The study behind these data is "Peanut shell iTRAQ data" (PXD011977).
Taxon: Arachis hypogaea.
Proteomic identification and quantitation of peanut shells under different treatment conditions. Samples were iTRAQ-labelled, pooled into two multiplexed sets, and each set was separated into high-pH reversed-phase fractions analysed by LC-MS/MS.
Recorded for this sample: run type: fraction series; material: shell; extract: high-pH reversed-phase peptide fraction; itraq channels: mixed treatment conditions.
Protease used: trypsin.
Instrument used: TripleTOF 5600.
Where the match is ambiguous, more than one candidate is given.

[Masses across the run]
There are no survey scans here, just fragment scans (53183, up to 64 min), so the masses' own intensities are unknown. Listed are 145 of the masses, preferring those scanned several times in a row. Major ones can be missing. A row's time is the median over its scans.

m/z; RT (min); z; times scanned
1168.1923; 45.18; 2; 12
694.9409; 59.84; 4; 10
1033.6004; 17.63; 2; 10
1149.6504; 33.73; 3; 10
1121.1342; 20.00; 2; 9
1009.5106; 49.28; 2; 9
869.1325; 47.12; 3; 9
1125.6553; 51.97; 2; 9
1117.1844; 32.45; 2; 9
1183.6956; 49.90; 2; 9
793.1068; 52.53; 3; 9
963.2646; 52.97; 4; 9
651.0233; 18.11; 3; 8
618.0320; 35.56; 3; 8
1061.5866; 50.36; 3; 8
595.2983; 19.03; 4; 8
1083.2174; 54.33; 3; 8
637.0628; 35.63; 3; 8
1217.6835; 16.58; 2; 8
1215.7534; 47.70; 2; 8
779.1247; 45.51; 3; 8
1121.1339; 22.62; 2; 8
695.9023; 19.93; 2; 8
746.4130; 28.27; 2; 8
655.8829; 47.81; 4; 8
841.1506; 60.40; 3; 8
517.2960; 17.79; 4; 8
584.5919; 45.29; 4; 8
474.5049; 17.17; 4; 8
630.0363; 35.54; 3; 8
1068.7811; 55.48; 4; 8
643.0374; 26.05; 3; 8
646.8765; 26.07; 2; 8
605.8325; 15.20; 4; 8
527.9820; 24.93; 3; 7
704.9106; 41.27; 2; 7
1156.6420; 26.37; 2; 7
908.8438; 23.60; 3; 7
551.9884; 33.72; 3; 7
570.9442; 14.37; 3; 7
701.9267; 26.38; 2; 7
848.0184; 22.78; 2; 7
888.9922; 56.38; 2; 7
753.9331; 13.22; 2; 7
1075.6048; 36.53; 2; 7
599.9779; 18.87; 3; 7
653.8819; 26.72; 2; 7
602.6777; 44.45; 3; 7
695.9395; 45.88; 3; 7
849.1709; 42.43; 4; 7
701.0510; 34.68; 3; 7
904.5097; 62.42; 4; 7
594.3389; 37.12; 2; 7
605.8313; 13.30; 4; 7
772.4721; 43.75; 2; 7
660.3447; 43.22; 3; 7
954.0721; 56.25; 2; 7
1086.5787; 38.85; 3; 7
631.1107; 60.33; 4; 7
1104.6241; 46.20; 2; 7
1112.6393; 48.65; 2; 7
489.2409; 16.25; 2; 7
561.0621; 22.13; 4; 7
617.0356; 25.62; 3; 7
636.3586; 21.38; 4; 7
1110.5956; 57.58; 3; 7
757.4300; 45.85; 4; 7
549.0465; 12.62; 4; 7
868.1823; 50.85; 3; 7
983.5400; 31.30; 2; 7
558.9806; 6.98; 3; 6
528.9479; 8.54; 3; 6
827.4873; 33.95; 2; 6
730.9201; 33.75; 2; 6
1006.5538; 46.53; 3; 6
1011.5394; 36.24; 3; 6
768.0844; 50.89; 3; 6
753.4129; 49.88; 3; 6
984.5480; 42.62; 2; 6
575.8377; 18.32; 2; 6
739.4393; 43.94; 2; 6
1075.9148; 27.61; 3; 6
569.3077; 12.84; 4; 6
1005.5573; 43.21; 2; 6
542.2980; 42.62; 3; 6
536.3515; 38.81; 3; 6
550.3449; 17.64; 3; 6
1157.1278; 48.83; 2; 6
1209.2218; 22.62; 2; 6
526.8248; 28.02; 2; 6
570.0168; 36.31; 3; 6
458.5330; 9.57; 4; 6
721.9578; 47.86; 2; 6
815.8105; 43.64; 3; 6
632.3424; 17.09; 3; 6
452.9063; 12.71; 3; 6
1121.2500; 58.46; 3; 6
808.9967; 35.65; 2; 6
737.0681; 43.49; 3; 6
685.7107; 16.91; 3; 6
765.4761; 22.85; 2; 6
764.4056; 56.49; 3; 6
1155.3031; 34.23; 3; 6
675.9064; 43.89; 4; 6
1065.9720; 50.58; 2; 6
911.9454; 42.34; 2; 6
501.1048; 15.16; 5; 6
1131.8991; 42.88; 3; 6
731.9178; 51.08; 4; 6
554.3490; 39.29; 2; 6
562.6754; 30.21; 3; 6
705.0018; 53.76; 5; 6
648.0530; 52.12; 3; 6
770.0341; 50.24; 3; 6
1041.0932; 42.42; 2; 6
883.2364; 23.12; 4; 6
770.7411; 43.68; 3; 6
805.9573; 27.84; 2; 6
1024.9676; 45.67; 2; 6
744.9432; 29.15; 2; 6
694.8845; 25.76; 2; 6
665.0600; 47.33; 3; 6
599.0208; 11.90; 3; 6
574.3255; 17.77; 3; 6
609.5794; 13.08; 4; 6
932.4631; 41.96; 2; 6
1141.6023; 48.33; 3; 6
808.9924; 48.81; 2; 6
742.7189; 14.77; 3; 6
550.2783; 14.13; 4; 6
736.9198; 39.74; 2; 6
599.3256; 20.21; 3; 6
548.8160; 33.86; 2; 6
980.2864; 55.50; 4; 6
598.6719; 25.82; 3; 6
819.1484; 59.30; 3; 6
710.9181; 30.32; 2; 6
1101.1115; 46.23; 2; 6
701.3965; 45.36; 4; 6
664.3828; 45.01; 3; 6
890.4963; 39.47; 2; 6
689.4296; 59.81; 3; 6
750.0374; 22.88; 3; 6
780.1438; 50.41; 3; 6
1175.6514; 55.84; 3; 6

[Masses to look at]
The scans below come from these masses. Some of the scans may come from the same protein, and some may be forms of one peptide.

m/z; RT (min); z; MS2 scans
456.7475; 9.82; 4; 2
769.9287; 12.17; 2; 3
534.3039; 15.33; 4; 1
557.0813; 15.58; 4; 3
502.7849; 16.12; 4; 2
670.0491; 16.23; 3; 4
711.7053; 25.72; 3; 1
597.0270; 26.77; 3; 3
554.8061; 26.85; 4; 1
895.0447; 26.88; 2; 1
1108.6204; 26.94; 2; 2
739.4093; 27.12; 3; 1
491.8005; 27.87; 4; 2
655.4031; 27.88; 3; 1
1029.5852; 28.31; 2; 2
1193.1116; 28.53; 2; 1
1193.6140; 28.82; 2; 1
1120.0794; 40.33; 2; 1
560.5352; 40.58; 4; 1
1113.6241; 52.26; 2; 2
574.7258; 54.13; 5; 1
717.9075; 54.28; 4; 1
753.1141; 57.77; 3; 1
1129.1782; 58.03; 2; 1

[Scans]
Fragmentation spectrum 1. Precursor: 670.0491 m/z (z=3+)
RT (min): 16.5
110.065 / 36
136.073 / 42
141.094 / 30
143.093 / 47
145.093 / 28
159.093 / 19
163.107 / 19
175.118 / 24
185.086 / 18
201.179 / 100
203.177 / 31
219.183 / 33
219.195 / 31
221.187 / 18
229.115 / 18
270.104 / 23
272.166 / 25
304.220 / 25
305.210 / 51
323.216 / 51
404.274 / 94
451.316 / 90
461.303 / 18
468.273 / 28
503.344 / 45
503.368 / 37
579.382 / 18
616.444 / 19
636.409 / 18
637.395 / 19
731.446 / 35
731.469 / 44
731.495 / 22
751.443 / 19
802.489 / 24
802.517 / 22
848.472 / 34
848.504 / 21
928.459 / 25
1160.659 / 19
Plausible peptides:
  (+304.21)-VVIDAATADPDGQK(+304.21) | 99%
Source protein: ATP citrate synthase (Ahy_A05g025243, A0A445D8E6)
Assignments:
451.32	y1
579.38	y2
636.41	y3
848.47	y5
404.27	b1
503.34	b2
616.44	b3
731.47	b4
802.49	b5
1160.66	b9

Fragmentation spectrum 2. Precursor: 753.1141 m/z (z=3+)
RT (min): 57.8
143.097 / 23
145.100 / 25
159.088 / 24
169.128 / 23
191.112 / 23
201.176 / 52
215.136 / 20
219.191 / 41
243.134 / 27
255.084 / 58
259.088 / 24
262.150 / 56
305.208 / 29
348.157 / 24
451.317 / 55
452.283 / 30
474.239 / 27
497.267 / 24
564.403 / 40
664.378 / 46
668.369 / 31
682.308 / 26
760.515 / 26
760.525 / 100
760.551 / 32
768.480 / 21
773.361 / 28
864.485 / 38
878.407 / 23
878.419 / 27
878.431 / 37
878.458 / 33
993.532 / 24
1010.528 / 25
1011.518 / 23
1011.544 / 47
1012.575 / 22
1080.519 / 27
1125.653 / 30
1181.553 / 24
Plausible peptides:
  (+304.21)-FSELTEIMEIPVLK(+304.21) | 90%
Source protein: 50S ribosomal protein L31 (Ahy_B06g086148, A0A444YWY3)
Assignments:
451.32	y1
564.40	y2
760.53	y4
452.28	b1
1011.52	b6
864.49	b5-H2O
993.53	b6-H2O

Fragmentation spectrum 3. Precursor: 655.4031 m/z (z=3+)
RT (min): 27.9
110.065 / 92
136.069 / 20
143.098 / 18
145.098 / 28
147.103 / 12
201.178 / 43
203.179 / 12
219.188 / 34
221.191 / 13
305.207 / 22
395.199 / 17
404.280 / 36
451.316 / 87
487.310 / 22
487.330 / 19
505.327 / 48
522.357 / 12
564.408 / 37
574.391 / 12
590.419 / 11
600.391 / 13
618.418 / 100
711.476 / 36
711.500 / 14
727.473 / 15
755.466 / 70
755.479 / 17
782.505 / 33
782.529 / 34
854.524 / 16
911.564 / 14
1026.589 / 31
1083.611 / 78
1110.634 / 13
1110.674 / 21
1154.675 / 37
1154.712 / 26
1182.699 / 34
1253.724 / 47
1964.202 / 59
Plausible peptides:
  (+304.21)-VTLHVGDGVAFLK(+304.21) | 99%
Source protein: spermidine synthase (Ahy_B05g078290, A0A444Z6Q9)
Assignments:
451.32	y1
564.41	y2
711.48	y3
782.51	y4
1110.63	y8
404.28	b1
505.33	b2
618.42	b3
755.47	b4
854.52	b5
911.56	b6
1026.59	b7
1083.61	b8
1182.70	b9
1253.72	b10
487.31	b2-H2O
600.39	b3-H2O
590.42	a3
727.47	a4

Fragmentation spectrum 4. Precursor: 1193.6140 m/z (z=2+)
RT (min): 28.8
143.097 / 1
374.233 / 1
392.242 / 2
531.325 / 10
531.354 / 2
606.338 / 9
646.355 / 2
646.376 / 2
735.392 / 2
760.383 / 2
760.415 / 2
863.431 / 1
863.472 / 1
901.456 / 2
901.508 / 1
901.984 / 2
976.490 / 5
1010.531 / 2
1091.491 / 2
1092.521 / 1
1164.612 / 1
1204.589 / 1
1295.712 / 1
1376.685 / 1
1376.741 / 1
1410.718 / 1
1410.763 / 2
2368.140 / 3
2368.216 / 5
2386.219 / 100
Plausible peptides:
  (+304.21)-SVDEQFTALDTN(+0.98)NDGVLSR | 80%
  (+304.21)-SVDEQFTALDTNN(+0.98)DGVLSR | 15%
Too few site-determining ions to place the modification firmly.
Source protein: EF-hand domain-containing protein (Ahy_A01g003983, A0A445EUE7)
Assignments for the first candidate:
531.33	y5
646.36	y6
760.38	y7
1091.49	y10
1204.59	y11
1376.69	y13
392.24	b1
606.34	b3
735.39	b4
863.43	b5
1410.72	b10

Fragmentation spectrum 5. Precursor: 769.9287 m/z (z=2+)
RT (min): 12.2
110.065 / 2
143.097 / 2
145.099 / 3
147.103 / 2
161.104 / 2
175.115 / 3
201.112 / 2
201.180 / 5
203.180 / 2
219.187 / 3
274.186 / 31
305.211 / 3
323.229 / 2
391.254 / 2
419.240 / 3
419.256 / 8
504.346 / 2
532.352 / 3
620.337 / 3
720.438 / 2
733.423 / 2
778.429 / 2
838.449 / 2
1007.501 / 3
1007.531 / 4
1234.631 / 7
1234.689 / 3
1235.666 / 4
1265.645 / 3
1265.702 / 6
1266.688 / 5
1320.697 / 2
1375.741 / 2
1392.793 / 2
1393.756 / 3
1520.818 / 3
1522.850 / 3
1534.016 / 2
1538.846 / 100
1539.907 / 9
Plausible peptides:
  (+304.21)-NITESTVTDVR | 90%
Source protein: Signal recognition particle subunit SRP68 (Ahy_B08g089044, A0A444XXH6)
Assignments:
274.19	y2
1007.50	y9
419.26	b1
1265.65	b9
391.25	a1
504.35	a2
305.21	whole tag

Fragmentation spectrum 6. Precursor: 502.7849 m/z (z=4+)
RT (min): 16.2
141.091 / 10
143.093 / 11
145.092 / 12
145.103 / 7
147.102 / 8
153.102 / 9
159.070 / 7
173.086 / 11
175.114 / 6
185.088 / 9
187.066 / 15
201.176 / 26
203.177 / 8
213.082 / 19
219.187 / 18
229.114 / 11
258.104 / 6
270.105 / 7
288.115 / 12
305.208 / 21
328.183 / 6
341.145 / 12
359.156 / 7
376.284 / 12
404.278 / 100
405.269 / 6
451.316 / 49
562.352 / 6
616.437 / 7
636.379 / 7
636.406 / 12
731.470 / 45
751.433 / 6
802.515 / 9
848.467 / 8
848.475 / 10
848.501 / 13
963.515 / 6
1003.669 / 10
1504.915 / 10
Same neutral mass as scan 1, at another charge and at about the same time. The peaks in common include that scan's b1, b3, b4, y1, y3 and y5.
Plausible peptides:
  (+304.21)-VVIDAATADPDGQK(+304.21) | 99%
Source protein: ATP citrate synthase (Ahy_A05g025243, A0A445D8E6)
Assignments:
451.32	y1
636.41	y3
751.43	y4
848.48	y5
963.52	y6
404.28	b1
616.44	b3
731.47	b4
802.52	b5
562.35	y2-NH3
376.28	a1
359.16	int. DAAT

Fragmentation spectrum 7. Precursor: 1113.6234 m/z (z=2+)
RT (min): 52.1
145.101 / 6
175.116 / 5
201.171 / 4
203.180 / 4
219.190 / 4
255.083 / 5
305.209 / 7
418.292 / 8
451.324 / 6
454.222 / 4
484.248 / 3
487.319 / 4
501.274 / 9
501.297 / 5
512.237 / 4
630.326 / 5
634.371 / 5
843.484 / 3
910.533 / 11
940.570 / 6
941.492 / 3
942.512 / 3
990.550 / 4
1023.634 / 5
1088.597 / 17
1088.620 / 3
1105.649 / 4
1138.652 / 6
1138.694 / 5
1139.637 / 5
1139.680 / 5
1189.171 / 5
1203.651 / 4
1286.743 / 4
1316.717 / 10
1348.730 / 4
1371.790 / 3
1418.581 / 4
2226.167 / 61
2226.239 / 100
Plausible peptides:
  (+304.21)-LSEYLIDFPTIEPQTR | 99%
Source protein: Deoxyribodipyrimidine photo-lyase (Ahy_B03g065708, A0A445A256)
Assignments:
175.12	y1
501.27	y4
630.33	y5
941.49	y8
418.29	b1
634.37	b3
910.53	b5
1138.65	b7
484.25	y4-NH3
487.32	b2-H2O
305.21	whole tag

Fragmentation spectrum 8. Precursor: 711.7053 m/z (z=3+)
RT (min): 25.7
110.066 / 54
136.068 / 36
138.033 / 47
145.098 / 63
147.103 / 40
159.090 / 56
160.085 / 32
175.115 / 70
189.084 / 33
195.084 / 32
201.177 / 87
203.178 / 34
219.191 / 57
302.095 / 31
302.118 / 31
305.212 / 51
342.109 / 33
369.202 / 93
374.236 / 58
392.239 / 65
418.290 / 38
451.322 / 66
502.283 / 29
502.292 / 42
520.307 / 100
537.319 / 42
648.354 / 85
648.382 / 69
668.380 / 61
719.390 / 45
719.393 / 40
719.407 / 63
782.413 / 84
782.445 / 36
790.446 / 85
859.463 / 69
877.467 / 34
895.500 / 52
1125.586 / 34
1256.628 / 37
Plausible peptides:
  (+304.21)-SQQAASMTELNWLGHR | 99%
Source protein: Signal recognition particle subunit SRP68 (Ahy_B08g089044, A0A444XXH6)
Assignments:
369.20	y3
782.41	y6
895.50	y7
1125.59	y9
1256.63	y10
392.24	b1
520.31	b2
648.35	b3
719.39	b4
790.45	b5
877.47	b6
502.29	b2-H2O
859.46	b6-H2O
159.09	imm. W
305.21	whole tag

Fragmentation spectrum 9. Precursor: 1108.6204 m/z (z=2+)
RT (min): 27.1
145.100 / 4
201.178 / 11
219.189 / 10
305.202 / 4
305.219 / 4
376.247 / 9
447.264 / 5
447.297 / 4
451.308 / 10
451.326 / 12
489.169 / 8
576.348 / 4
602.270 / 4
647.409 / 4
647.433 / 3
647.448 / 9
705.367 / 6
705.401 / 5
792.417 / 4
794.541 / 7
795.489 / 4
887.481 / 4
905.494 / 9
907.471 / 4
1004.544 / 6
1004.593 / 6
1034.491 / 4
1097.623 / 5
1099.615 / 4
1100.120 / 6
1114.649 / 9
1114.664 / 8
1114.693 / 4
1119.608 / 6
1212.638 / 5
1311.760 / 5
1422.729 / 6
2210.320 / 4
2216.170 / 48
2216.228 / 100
Plausible peptides:
  (+304.21)-AAEESIVDSTDFPVK(+304.21) | 99%
Source protein: spermidine synthase (Ahy_B05g078290, A0A444Z6Q9)
Assignments:
451.33	y1
647.43	y3
1097.62	y7
1212.64	y8
376.25	b1
705.37	b4
792.42	b5
905.49	b6
1004.54	b7
887.48	b6-H2O
1099.62	parent-H2O(2+)
1100.12	parent-H2O(2+) iso1

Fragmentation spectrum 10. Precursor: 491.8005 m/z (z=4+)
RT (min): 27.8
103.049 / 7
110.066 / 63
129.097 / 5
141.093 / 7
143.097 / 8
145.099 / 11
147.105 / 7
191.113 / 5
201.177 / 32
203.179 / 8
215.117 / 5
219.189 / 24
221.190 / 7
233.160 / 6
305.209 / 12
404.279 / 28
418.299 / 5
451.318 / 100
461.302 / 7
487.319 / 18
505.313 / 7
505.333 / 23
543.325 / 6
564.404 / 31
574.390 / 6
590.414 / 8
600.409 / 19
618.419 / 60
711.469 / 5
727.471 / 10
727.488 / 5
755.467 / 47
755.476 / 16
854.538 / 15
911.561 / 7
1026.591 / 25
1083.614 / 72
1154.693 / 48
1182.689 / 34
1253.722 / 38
The same neutral mass as scan 3, in a different charge state and at about the same time. Recurring here: that scan's b6, b7, b8, b9, b10, y1, y2 and y3.
Plausible peptides:
  (+304.21)-VTLHVGDGVAFLK(+304.21) | 99%
Source protein: spermidine synthase (Ahy_B05g078290, A0A444Z6Q9)
Assignments:
451.32	y1
564.40	y2
711.47	y3
404.28	b1
505.33	b2
618.42	b3
755.48	b4
854.54	b5
911.56	b6
1026.59	b7
1083.61	b8
1182.69	b9
1253.72	b10
487.32	b2-H2O
600.41	b3-H2O
590.41	a3
1154.69	a9

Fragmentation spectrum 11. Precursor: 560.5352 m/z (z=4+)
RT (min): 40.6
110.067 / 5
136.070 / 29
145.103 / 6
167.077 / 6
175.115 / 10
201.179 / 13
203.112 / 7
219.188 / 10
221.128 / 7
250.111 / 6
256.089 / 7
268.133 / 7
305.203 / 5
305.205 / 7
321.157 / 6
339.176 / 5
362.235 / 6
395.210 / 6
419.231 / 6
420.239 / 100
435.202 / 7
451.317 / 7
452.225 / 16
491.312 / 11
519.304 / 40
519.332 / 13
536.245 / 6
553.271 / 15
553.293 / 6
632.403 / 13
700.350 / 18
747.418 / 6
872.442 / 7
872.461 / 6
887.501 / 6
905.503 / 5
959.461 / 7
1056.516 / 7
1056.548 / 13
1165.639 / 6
Plausible peptides:
  (+304.21)-DVLDGTFMPSTAFTGGYR | 99%
Source protein: Allene oxide synthase (Ahy_A03g016596, A0A445E3T0)
Assignments:
395.21	y3
452.23	y4
553.27	y5
700.35	y6
872.44	y8
959.46	y9
1056.52	y10
420.24	b1
519.30	b2
632.40	b3
747.42	b4
905.50	b6
321.16	y2-NH3
435.20	y4-NH3
536.25	y5-NH3
268.13	y5-H2O(2+)
491.31	a2

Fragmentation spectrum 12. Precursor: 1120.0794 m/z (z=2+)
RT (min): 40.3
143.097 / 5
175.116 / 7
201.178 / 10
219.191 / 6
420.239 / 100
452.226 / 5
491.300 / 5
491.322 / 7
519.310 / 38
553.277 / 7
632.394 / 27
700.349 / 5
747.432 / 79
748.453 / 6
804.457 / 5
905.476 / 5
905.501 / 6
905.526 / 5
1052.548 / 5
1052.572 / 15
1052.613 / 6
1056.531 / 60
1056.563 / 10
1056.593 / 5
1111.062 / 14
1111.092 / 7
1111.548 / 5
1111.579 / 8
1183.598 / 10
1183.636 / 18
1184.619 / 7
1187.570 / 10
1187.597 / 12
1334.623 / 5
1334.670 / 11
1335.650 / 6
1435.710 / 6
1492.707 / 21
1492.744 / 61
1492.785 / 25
Same neutral mass as scan 11, in a different charge state and at about the same time. The peaks in common include that scan's b1, b2, b3, b4, y4, y5, y6 and y10.
Plausible peptides:
  (+304.21)-DVLDGTFMPSTAFTGGYR | 99%
Source protein: Allene oxide synthase (Ahy_A03g016596, A0A445E3T0)
Assignments:
175.12	y1
452.23	y4
553.28	y5
700.35	y6
1056.53	y10
1187.57	y11
1334.62	y12
1492.71	y14
420.24	b1
519.31	b2
632.39	b3
747.43	b4
905.48	b6
1052.55	b7
1183.60	b8
491.32	a2
1111.06	parent-H2O(2+)
1111.55	parent-NH3(2+)

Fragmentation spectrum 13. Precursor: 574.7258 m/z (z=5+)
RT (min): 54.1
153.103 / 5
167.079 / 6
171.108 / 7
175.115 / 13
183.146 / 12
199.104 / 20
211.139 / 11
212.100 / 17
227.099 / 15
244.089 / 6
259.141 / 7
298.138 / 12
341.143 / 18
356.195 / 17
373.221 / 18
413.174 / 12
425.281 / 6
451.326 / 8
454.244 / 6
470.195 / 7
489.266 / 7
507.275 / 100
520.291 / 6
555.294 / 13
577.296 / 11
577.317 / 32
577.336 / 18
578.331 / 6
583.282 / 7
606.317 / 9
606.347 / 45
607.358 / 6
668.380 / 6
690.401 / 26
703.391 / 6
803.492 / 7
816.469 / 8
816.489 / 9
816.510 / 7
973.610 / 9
Plausible peptides:
  (+304.21)-SDVPIITPNELPEADGLLLGFPTR at M+1 | 65%
  (+304.21)-SDVPIITPN(+0.98)ELPEADGLLLGFPTR | 25%
The extra dalton could be deamidation or an isotope peak.
Source protein: NAD(P)H dehydrogenase (quinone) (Ahy_A02g005799, A0A445DRP4)
Assignments for the first candidate:
373.22	y3
520.29	y4
577.32	y5
690.40	y6
803.49	y7
507.28	b2
606.35	b3
703.39	b4
816.47	b5
259.14	y2-NH3
356.20	y3-NH3
489.27	b2-H2O
425.28	int. PIIT

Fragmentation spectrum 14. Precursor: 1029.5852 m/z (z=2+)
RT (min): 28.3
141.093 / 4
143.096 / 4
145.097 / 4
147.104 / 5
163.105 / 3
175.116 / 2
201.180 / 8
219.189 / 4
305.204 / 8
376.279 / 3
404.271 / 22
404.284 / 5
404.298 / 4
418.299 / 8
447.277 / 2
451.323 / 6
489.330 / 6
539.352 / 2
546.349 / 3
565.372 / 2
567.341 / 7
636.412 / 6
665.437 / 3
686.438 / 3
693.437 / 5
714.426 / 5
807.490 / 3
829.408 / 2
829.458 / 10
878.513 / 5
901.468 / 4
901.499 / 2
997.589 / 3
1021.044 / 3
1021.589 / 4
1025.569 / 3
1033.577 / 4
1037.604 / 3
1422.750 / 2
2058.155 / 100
Plausible peptides:
  (+304.21)-LAGFNAFGGPADANK(+304.21) | 99%
Source protein: Phosphoglycolate phosphatase (Ahy_A04g021029, A0A445DJ24)
Assignments:
451.32	y1
565.37	y2
636.41	y3
1033.58	y8
418.30	b1
489.33	b2
546.35	b3
693.44	b4
807.49	b5
878.51	b6
1025.57	b7
1422.75	b12
901.50	y6-H2O
665.44	a4
997.59	a7
1021.04	parent-NH3(2+)
2058.16	parent

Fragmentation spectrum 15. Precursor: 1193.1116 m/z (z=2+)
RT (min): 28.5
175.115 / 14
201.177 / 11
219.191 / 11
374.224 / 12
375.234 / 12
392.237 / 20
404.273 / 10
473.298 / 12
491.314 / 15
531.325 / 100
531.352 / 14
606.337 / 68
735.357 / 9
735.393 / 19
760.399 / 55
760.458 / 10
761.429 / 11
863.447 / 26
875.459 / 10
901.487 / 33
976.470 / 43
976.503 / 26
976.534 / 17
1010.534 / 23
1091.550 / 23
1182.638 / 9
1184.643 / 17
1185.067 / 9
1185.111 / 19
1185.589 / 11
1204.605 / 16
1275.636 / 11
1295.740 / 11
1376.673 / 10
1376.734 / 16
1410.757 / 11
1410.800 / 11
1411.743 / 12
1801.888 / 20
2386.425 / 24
Plausible peptides:
  (+304.21)-SVDEQFTALDTNNDGVLSR | 90%
Source protein: EF-hand domain-containing protein (Ahy_A01g003983, A0A445EUE7)
Assignments:
375.23	y3
531.33	y5
760.40	y7
392.24	b1
491.31	b2
606.34	b3
735.39	b4
863.45	b5
1185.59	y11-H2O
473.30	b2-H2O

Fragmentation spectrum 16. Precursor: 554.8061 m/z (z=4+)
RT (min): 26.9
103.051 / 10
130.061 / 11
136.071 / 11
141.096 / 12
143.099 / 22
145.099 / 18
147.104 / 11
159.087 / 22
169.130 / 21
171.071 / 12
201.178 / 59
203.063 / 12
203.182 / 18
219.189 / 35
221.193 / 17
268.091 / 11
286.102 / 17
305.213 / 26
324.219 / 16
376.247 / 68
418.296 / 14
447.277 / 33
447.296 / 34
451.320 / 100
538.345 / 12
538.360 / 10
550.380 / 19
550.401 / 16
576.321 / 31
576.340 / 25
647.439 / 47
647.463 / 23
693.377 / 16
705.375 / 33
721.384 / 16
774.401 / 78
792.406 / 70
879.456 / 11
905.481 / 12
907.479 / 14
Same neutral mass as scan 9, in a different charge state and at about the same time. Shared peaks include that scan's b1, b4, b5, b6, y1 and y3.
Plausible peptides:
  (+304.21)-AAEESIVDSTDFPVK(+304.21) | 99%
Source protein: spermidine synthase (Ahy_B05g078290, A0A444Z6Q9)
Assignments:
451.32	y1
550.38	y2
647.44	y3
324.22	y3(2+)
376.25	b1
447.30	b2
576.32	b3
705.38	b4
792.41	b5
905.48	b6
774.40	b5-H2O
305.21	whole tag

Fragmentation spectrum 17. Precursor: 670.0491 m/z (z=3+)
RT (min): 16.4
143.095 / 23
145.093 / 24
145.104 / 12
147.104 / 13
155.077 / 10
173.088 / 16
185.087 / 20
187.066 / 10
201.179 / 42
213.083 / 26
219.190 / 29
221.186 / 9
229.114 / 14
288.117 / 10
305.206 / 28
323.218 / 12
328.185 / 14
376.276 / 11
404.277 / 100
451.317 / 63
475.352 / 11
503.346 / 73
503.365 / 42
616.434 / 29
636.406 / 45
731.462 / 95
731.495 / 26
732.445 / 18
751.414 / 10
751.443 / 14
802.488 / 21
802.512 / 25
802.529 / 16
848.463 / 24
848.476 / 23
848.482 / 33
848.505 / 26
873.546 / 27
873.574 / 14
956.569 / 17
Same precursor as scan 1 and at about the same time. The peaks in common include scan 1's b1, b2, b3, b4, b5, y1, y3 and y5.
Plausible peptides:
  (+304.21)-VVIDAATADPDGQK(+304.21) | 99%
Source protein: ATP citrate synthase (Ahy_A05g025243, A0A445D8E6)
Assignments:
451.32	y1
636.41	y3
751.41	y4
848.48	y5
404.28	b1
503.35	b2
616.43	b3
731.46	b4
802.49	b5
873.55	b6
956.57	b7-H2O
475.35	a2
288.12	int. TAD
328.19	int. VID

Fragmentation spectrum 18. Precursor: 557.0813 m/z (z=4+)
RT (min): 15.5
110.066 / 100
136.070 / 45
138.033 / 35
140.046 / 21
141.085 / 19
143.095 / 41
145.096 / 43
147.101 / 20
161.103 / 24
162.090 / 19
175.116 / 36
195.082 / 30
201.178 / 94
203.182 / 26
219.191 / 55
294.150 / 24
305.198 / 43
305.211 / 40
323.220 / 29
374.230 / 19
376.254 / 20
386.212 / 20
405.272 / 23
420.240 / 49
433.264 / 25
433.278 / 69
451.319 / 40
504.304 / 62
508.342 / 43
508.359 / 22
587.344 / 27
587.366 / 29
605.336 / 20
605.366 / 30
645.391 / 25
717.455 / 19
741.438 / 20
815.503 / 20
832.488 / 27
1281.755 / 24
Plausible peptides:
  (+304.21)-QATINIGTIGHVAHGK(+304.21) | 99%
Source protein: protein-synthesizing GTPase (Ahy_A05g025646, A0A445D960)
Assignments:
451.32	y1
508.34	y2
645.39	y3
815.50	y5
433.28	b1
504.30	b2
605.37	b3
832.49	b5
587.34	b3-H2O
405.27	a1
305.21	whole tag

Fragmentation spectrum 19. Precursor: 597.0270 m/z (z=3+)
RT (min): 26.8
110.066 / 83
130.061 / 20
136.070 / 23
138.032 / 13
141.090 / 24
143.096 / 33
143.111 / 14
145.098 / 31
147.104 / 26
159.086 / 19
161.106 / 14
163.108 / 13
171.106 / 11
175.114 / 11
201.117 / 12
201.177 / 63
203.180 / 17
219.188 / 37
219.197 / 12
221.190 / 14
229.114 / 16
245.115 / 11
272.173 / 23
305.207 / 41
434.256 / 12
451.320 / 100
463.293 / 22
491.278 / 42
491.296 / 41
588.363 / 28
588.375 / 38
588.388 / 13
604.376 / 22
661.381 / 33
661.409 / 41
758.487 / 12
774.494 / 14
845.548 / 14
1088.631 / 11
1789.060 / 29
Plausible peptides:
  (+304.21)-WIGLAGEGLHK(+304.21) | 99%
Source protein: Allene oxide synthase (Ahy_A03g016596, A0A445E3T0)
Assignments:
451.32	y1
588.38	y2
758.49	y4
491.30	b1
604.38	b2
661.41	b3
774.49	b4
1088.63	b8
463.29	a1
1789.06	parent

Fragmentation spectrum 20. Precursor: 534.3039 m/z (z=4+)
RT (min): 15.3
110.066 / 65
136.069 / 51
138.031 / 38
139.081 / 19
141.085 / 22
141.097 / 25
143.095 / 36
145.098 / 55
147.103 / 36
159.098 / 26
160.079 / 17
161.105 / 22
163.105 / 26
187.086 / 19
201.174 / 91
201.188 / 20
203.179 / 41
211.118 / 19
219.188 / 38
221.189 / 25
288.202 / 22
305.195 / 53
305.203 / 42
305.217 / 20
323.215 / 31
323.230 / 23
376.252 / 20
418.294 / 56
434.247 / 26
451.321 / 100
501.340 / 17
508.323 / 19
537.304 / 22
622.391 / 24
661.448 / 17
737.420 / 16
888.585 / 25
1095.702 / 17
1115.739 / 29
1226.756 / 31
Plausible peptides:
  (+304.21)-IDENDQNLARPLK(+304.21) | 99%
Source protein: a variant or close relative of spermidine synthase (Ahy_B05g078290, A0A444Z6Q9)
Assignments:
451.32	y1
661.45	y3
888.59	y5
501.34	y6(2+)
1115.74	y7
622.39	y8(2+)
418.29	b1
1226.76	y8-NH3

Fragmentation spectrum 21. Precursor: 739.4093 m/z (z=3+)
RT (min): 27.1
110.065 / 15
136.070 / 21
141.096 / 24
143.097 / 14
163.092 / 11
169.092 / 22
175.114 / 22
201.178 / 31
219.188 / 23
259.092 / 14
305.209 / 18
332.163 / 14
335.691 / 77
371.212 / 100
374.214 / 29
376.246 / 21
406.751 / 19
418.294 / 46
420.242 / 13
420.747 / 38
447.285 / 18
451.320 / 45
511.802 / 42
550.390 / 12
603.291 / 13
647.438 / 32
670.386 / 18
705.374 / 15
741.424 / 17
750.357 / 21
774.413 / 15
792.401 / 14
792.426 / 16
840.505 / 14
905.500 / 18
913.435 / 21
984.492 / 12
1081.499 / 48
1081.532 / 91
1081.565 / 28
The same neutral mass as scan 16, at another charge and at about the same time. The peaks in common include scan 16's b1, b2, b4, b5, b6, y1, y2 and y3.
Plausible peptides:
  (+304.21)-AAEESIVDSTDFPVK(+304.21) | 99%
Source protein: spermidine synthase (Ahy_B05g078290, A0A444Z6Q9)
Assignments:
451.32	y1
550.39	y2
647.44	y3
376.25	b1
447.29	b2
705.37	b4
792.40	b5
905.50	b6

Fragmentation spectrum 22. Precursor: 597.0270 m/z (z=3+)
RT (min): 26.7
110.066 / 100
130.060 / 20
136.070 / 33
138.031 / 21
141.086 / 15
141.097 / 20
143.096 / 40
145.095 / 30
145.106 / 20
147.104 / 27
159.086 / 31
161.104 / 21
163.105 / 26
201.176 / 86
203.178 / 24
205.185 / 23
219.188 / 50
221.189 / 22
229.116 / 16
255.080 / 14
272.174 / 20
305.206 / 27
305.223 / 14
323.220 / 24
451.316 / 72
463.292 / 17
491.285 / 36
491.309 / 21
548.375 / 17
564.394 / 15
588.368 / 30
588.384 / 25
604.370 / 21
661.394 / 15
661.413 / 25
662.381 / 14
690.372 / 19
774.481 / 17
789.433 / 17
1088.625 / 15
The same precursor as scan 19 and at about the same time. The peaks in common include that scan's b1, b2, b3, b4, b8, y1 and y2.
Plausible peptides:
  (+304.21)-WIGLAGEGLHK(+304.21) | 99%
Source protein: Allene oxide synthase (Ahy_A03g016596, A0A445E3T0)
Assignments:
451.32	y1
588.38	y2
491.29	b1
604.37	b2
661.39	b3
774.48	b4
1088.63	b8
463.29	a1

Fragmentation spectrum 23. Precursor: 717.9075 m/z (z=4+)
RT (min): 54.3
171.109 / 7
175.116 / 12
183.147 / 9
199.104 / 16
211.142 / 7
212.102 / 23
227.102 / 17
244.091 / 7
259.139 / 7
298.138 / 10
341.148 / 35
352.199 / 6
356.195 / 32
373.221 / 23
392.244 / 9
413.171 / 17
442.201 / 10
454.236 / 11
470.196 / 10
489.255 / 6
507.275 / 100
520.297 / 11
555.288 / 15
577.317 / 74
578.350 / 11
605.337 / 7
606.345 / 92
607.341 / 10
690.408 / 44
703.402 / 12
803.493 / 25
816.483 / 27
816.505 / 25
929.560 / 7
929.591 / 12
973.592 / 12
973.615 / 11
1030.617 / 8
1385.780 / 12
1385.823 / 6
Plausible peptides:
  (+304.21)-SDVPIITPNELPEADGLLLGFPTR | 99%
Source protein: NAD(P)H dehydrogenase (quinone) (Ahy_A02g005799, A0A445DRP4)
Assignments:
175.12	y1
373.22	y3
520.30	y4
577.32	y5
690.41	y6
803.49	y7
973.59	y9
1385.78	y13
392.24	b1
507.28	b2
606.35	b3
703.40	b4
816.48	b5
929.56	b6
1030.62	b7
259.14	y2-NH3
356.20	y3-NH3
489.26	b2-H2O
578.35	a3
227.10	int. PE
341.15	int. PNE
413.17	int. PEAD
454.24	int. PNEL

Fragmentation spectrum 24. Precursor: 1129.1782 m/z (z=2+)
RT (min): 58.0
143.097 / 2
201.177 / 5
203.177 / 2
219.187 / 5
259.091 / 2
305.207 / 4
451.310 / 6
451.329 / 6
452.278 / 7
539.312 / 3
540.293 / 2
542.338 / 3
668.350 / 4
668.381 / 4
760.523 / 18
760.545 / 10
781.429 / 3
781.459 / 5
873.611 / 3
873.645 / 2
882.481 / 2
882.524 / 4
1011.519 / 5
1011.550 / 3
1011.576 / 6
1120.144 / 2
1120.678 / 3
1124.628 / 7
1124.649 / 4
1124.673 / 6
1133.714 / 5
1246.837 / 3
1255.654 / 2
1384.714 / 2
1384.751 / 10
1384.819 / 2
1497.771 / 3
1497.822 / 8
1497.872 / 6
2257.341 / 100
Same neutral mass as scan 2, at another charge and at about the same time. Shared peaks include that scan's b1, b6, y1 and y4.
Plausible peptides:
  (+304.21)-FSELTEIMEIPVLK(+304.21) | 99%
Source protein: 50S ribosomal protein L31 (Ahy_B06g086148, A0A444YWY3)
Assignments:
451.31	y1
760.52	y4
873.61	y5
452.28	b1
539.31	b2
668.35	b3
781.43	b4
882.48	b5
1011.52	b6
1124.63	b7
1255.65	b8
1384.71	b9
1497.77	b10
1120.14	parent-H2O(2+)

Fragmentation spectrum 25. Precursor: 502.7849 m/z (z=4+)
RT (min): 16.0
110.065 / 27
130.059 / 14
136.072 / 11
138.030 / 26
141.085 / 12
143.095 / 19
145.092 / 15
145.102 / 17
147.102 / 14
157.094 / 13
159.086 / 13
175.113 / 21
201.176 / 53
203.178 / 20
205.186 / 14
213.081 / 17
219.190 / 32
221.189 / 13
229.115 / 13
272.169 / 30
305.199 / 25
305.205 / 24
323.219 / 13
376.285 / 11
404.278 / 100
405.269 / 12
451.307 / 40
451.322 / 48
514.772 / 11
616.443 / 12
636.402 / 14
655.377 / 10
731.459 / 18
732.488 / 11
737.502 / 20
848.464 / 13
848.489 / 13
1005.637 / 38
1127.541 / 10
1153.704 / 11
Same precursor as scan 6 and at about the same time. The peaks in common include scan 6's b1, b3, b4, y1, y3 and y5.
Plausible peptides:
  (+304.21)-VVIDAATADPDGQK(+304.21) | 90%
Source protein: ATP citrate synthase (Ahy_A05g025243, A0A445D8E6)
Assignments:
451.32	y1
636.40	y3
848.49	y5
404.28	b1
616.44	b3
731.46	b4
376.29	a1

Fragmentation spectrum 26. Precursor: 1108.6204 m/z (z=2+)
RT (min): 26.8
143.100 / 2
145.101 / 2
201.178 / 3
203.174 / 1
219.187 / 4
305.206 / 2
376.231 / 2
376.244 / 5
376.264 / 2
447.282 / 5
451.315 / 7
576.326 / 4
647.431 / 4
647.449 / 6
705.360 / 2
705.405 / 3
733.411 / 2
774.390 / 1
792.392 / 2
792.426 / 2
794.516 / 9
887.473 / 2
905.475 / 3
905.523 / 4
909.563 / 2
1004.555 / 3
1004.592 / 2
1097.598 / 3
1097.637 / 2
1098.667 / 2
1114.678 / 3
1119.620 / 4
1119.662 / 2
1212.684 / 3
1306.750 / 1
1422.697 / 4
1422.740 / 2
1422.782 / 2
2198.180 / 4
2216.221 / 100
The same precursor as scan 9 and at about the same time. Recurring here: that scan's b1, b4, b6, b7, y1, y3 and y7.
Plausible peptides:
  (+304.21)-AAEESIVDSTDFPVK(+304.21) | 99%
Source protein: spermidine synthase (Ahy_B05g078290, A0A444Z6Q9)
Assignments:
451.32	y1
647.43	y3
794.52	y4
1097.60	y7
376.24	b1
447.28	b2
576.33	b3
705.36	b4
792.39	b5
905.48	b6
1004.56	b7
1422.70	b11
774.39	b5-H2O
887.47	b6-H2O

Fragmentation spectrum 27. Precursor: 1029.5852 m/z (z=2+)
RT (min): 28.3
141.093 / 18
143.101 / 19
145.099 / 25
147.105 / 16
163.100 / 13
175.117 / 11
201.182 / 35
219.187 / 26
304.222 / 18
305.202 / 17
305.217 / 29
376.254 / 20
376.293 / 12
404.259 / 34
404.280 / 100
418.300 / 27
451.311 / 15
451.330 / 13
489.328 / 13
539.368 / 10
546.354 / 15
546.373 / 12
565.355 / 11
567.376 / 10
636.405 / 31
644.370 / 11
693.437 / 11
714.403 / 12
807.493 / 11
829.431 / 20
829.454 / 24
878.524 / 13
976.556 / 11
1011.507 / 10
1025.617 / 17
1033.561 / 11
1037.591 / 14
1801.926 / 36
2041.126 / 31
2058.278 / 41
Same precursor as scan 14 and at about the same time. Recurring here: scan 14's b1, b2, b3, b4, y3 and y8.
Plausible peptides:
  (+304.21)-LAGFNAFGGPADANK(+304.21) | 99%
Source protein: Phosphoglycolate phosphatase (Ahy_A04g021029, A0A445DJ24)
Assignments:
451.31	y1
565.36	y2
636.41	y3
976.56	y7
1033.56	y8
418.30	b1
489.33	b2
546.35	b3
693.44	b4

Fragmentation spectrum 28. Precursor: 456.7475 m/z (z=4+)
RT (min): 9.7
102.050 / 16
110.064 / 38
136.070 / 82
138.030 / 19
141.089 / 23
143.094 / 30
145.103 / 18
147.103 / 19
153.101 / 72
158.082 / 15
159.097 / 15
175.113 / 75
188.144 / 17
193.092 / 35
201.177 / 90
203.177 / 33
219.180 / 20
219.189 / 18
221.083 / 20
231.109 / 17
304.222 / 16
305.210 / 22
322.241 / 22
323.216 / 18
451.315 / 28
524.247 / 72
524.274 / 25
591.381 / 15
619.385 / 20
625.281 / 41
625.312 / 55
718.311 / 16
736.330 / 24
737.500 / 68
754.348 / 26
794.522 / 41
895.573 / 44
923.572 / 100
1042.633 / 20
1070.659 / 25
Plausible peptides:
  (+304.21)-K(+304.21)GEFETGYER | 98%
Source protein: Tr-type G domain-containing protein (Ahy_A03g010752, A0A445DNE3)
Assignments:
524.25	y4
754.35	y6
737.50	b1
794.52	b2
923.57	b3
1070.66	b4
736.33	y6-H2O
895.57	a3
305.21	whole tag

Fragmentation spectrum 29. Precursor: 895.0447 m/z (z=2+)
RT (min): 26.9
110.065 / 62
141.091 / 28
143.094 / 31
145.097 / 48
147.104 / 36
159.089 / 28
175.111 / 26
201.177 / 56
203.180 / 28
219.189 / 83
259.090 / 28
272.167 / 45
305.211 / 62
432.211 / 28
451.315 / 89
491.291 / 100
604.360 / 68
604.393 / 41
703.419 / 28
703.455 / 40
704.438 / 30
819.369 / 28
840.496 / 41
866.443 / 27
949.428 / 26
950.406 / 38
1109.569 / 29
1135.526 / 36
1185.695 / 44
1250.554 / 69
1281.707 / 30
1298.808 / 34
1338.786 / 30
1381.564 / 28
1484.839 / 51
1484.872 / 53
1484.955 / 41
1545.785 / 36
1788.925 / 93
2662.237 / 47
Plausible peptides:
  (+304.21)-WIGLAGEGLHK(+304.21) | 90%
Source protein: Allene oxide synthase (Ahy_A03g016596, A0A445E3T0)
Assignments:
451.32	y1
1185.70	y9
491.29	b1
305.21	whole tag

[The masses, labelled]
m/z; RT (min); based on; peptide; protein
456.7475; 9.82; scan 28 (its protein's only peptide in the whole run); (+304.21)-K(+304.21)GEFETGYER; Tr-type G domain-containing protein (A0A445DNE3) (rests on one peptide)
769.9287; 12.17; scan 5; (+304.21)-NITESTVTDVR; Signal recognition particle subunit SRP68 (A0A444XXH6)
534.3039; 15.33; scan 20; (+304.21)-IDENDQNLARPLK(+304.21); a variant or close relative of spermidine synthase (A0A444Z6Q9)
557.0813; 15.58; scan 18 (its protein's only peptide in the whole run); (+304.21)-QATINIGTIGHVAHGK(+304.21); protein-synthesizing GTPase (A0A445D960) (rests on one peptide)
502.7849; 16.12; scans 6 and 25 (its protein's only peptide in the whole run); (+304.21)-VVIDAATADPDGQK(+304.21); ATP citrate synthase (A0A445D8E6) (rests on one peptide)
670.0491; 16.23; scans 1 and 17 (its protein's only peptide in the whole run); (+304.21)-VVIDAATADPDGQK(+304.21); ATP citrate synthase (A0A445D8E6) (rests on one peptide)
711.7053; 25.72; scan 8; (+304.21)-SQQAASMTELNWLGHR; Signal recognition particle subunit SRP68 (A0A444XXH6)
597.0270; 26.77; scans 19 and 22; (+304.21)-WIGLAGEGLHK(+304.21); Allene oxide synthase (A0A445E3T0)
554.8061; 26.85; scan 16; (+304.21)-AAEESIVDSTDFPVK(+304.21); spermidine synthase (A0A444Z6Q9)
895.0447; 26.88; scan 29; (+304.21)-WIGLAGEGLHK(+304.21); Allene oxide synthase (A0A445E3T0)
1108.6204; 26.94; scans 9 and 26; (+304.21)-AAEESIVDSTDFPVK(+304.21); spermidine synthase (A0A444Z6Q9)
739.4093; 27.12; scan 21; (+304.21)-AAEESIVDSTDFPVK(+304.21); spermidine synthase (A0A444Z6Q9)
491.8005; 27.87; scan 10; (+304.21)-VTLHVGDGVAFLK(+304.21); spermidine synthase (A0A444Z6Q9)
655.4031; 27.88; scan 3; (+304.21)-VTLHVGDGVAFLK(+304.21); spermidine synthase (A0A444Z6Q9)
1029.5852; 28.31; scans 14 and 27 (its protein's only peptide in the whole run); (+304.21)-LAGFNAFGGPADANK(+304.21); Phosphoglycolate phosphatase (A0A445DJ24) (rests on one peptide)
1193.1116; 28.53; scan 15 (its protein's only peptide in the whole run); (+304.21)-SVDEQFTALDTNNDGVLSR; EF-hand domain-containing protein (A0A445EUE7) (rests on one peptide)
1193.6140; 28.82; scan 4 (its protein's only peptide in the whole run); (+304.21)-SVDEQFTALDTN(+0.98)NDGVLSR (site uncertain); EF-hand domain-containing protein (A0A445EUE7) (rests on one peptide)
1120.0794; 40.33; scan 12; (+304.21)-DVLDGTFMPSTAFTGGYR; Allene oxide synthase (A0A445E3T0)
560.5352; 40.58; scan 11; (+304.21)-DVLDGTFMPSTAFTGGYR; Allene oxide synthase (A0A445E3T0)
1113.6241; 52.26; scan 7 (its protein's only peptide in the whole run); (+304.21)-LSEYLIDFPTIEPQTR; Deoxyribodipyrimidine photo-lyase (A0A445A256) (rests on one peptide)
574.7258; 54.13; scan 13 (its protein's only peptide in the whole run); (+304.21)-SDVPIITPNELPEADGLLLGFPTR at M+1 (uncertain); NAD(P)H dehydrogenase (quinone) (A0A445DRP4) (rests on one peptide)
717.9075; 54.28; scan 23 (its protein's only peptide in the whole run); (+304.21)-SDVPIITPNELPEADGLLLGFPTR; NAD(P)H dehydrogenase (quinone) (A0A445DRP4) (rests on one peptide)
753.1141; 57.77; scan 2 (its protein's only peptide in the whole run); (+304.21)-FSELTEIMEIPVLK(+304.21); 50S ribosomal protein L31 (A0A444YWY3) (rests on one peptide)
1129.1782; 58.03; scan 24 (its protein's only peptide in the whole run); (+304.21)-FSELTEIMEIPVLK(+304.21); 50S ribosomal protein L31 (A0A444YWY3) (rests on one peptide)

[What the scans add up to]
- Scans 3, 9, 10, 16, 20, 21 and 26: 3 peptides of spermidine synthase (Ahy_B05g078290, A0A444Z6Q9) or of its close relatives.
- Scans 5 and 8: 2 peptides of Signal recognition particle subunit SRP68 (Ahy_B08g089044, A0A444XXH6). These scans cover residues 80-90 and 257-272 of its 600 residues.
- Scans 11, 12, 19, 22 and 29: 2 peptides of Allene oxide synthase (Ahy_A03g016596, A0A445E3T0). These scans cover residues 96-113 and 301-311 of its 483 residues.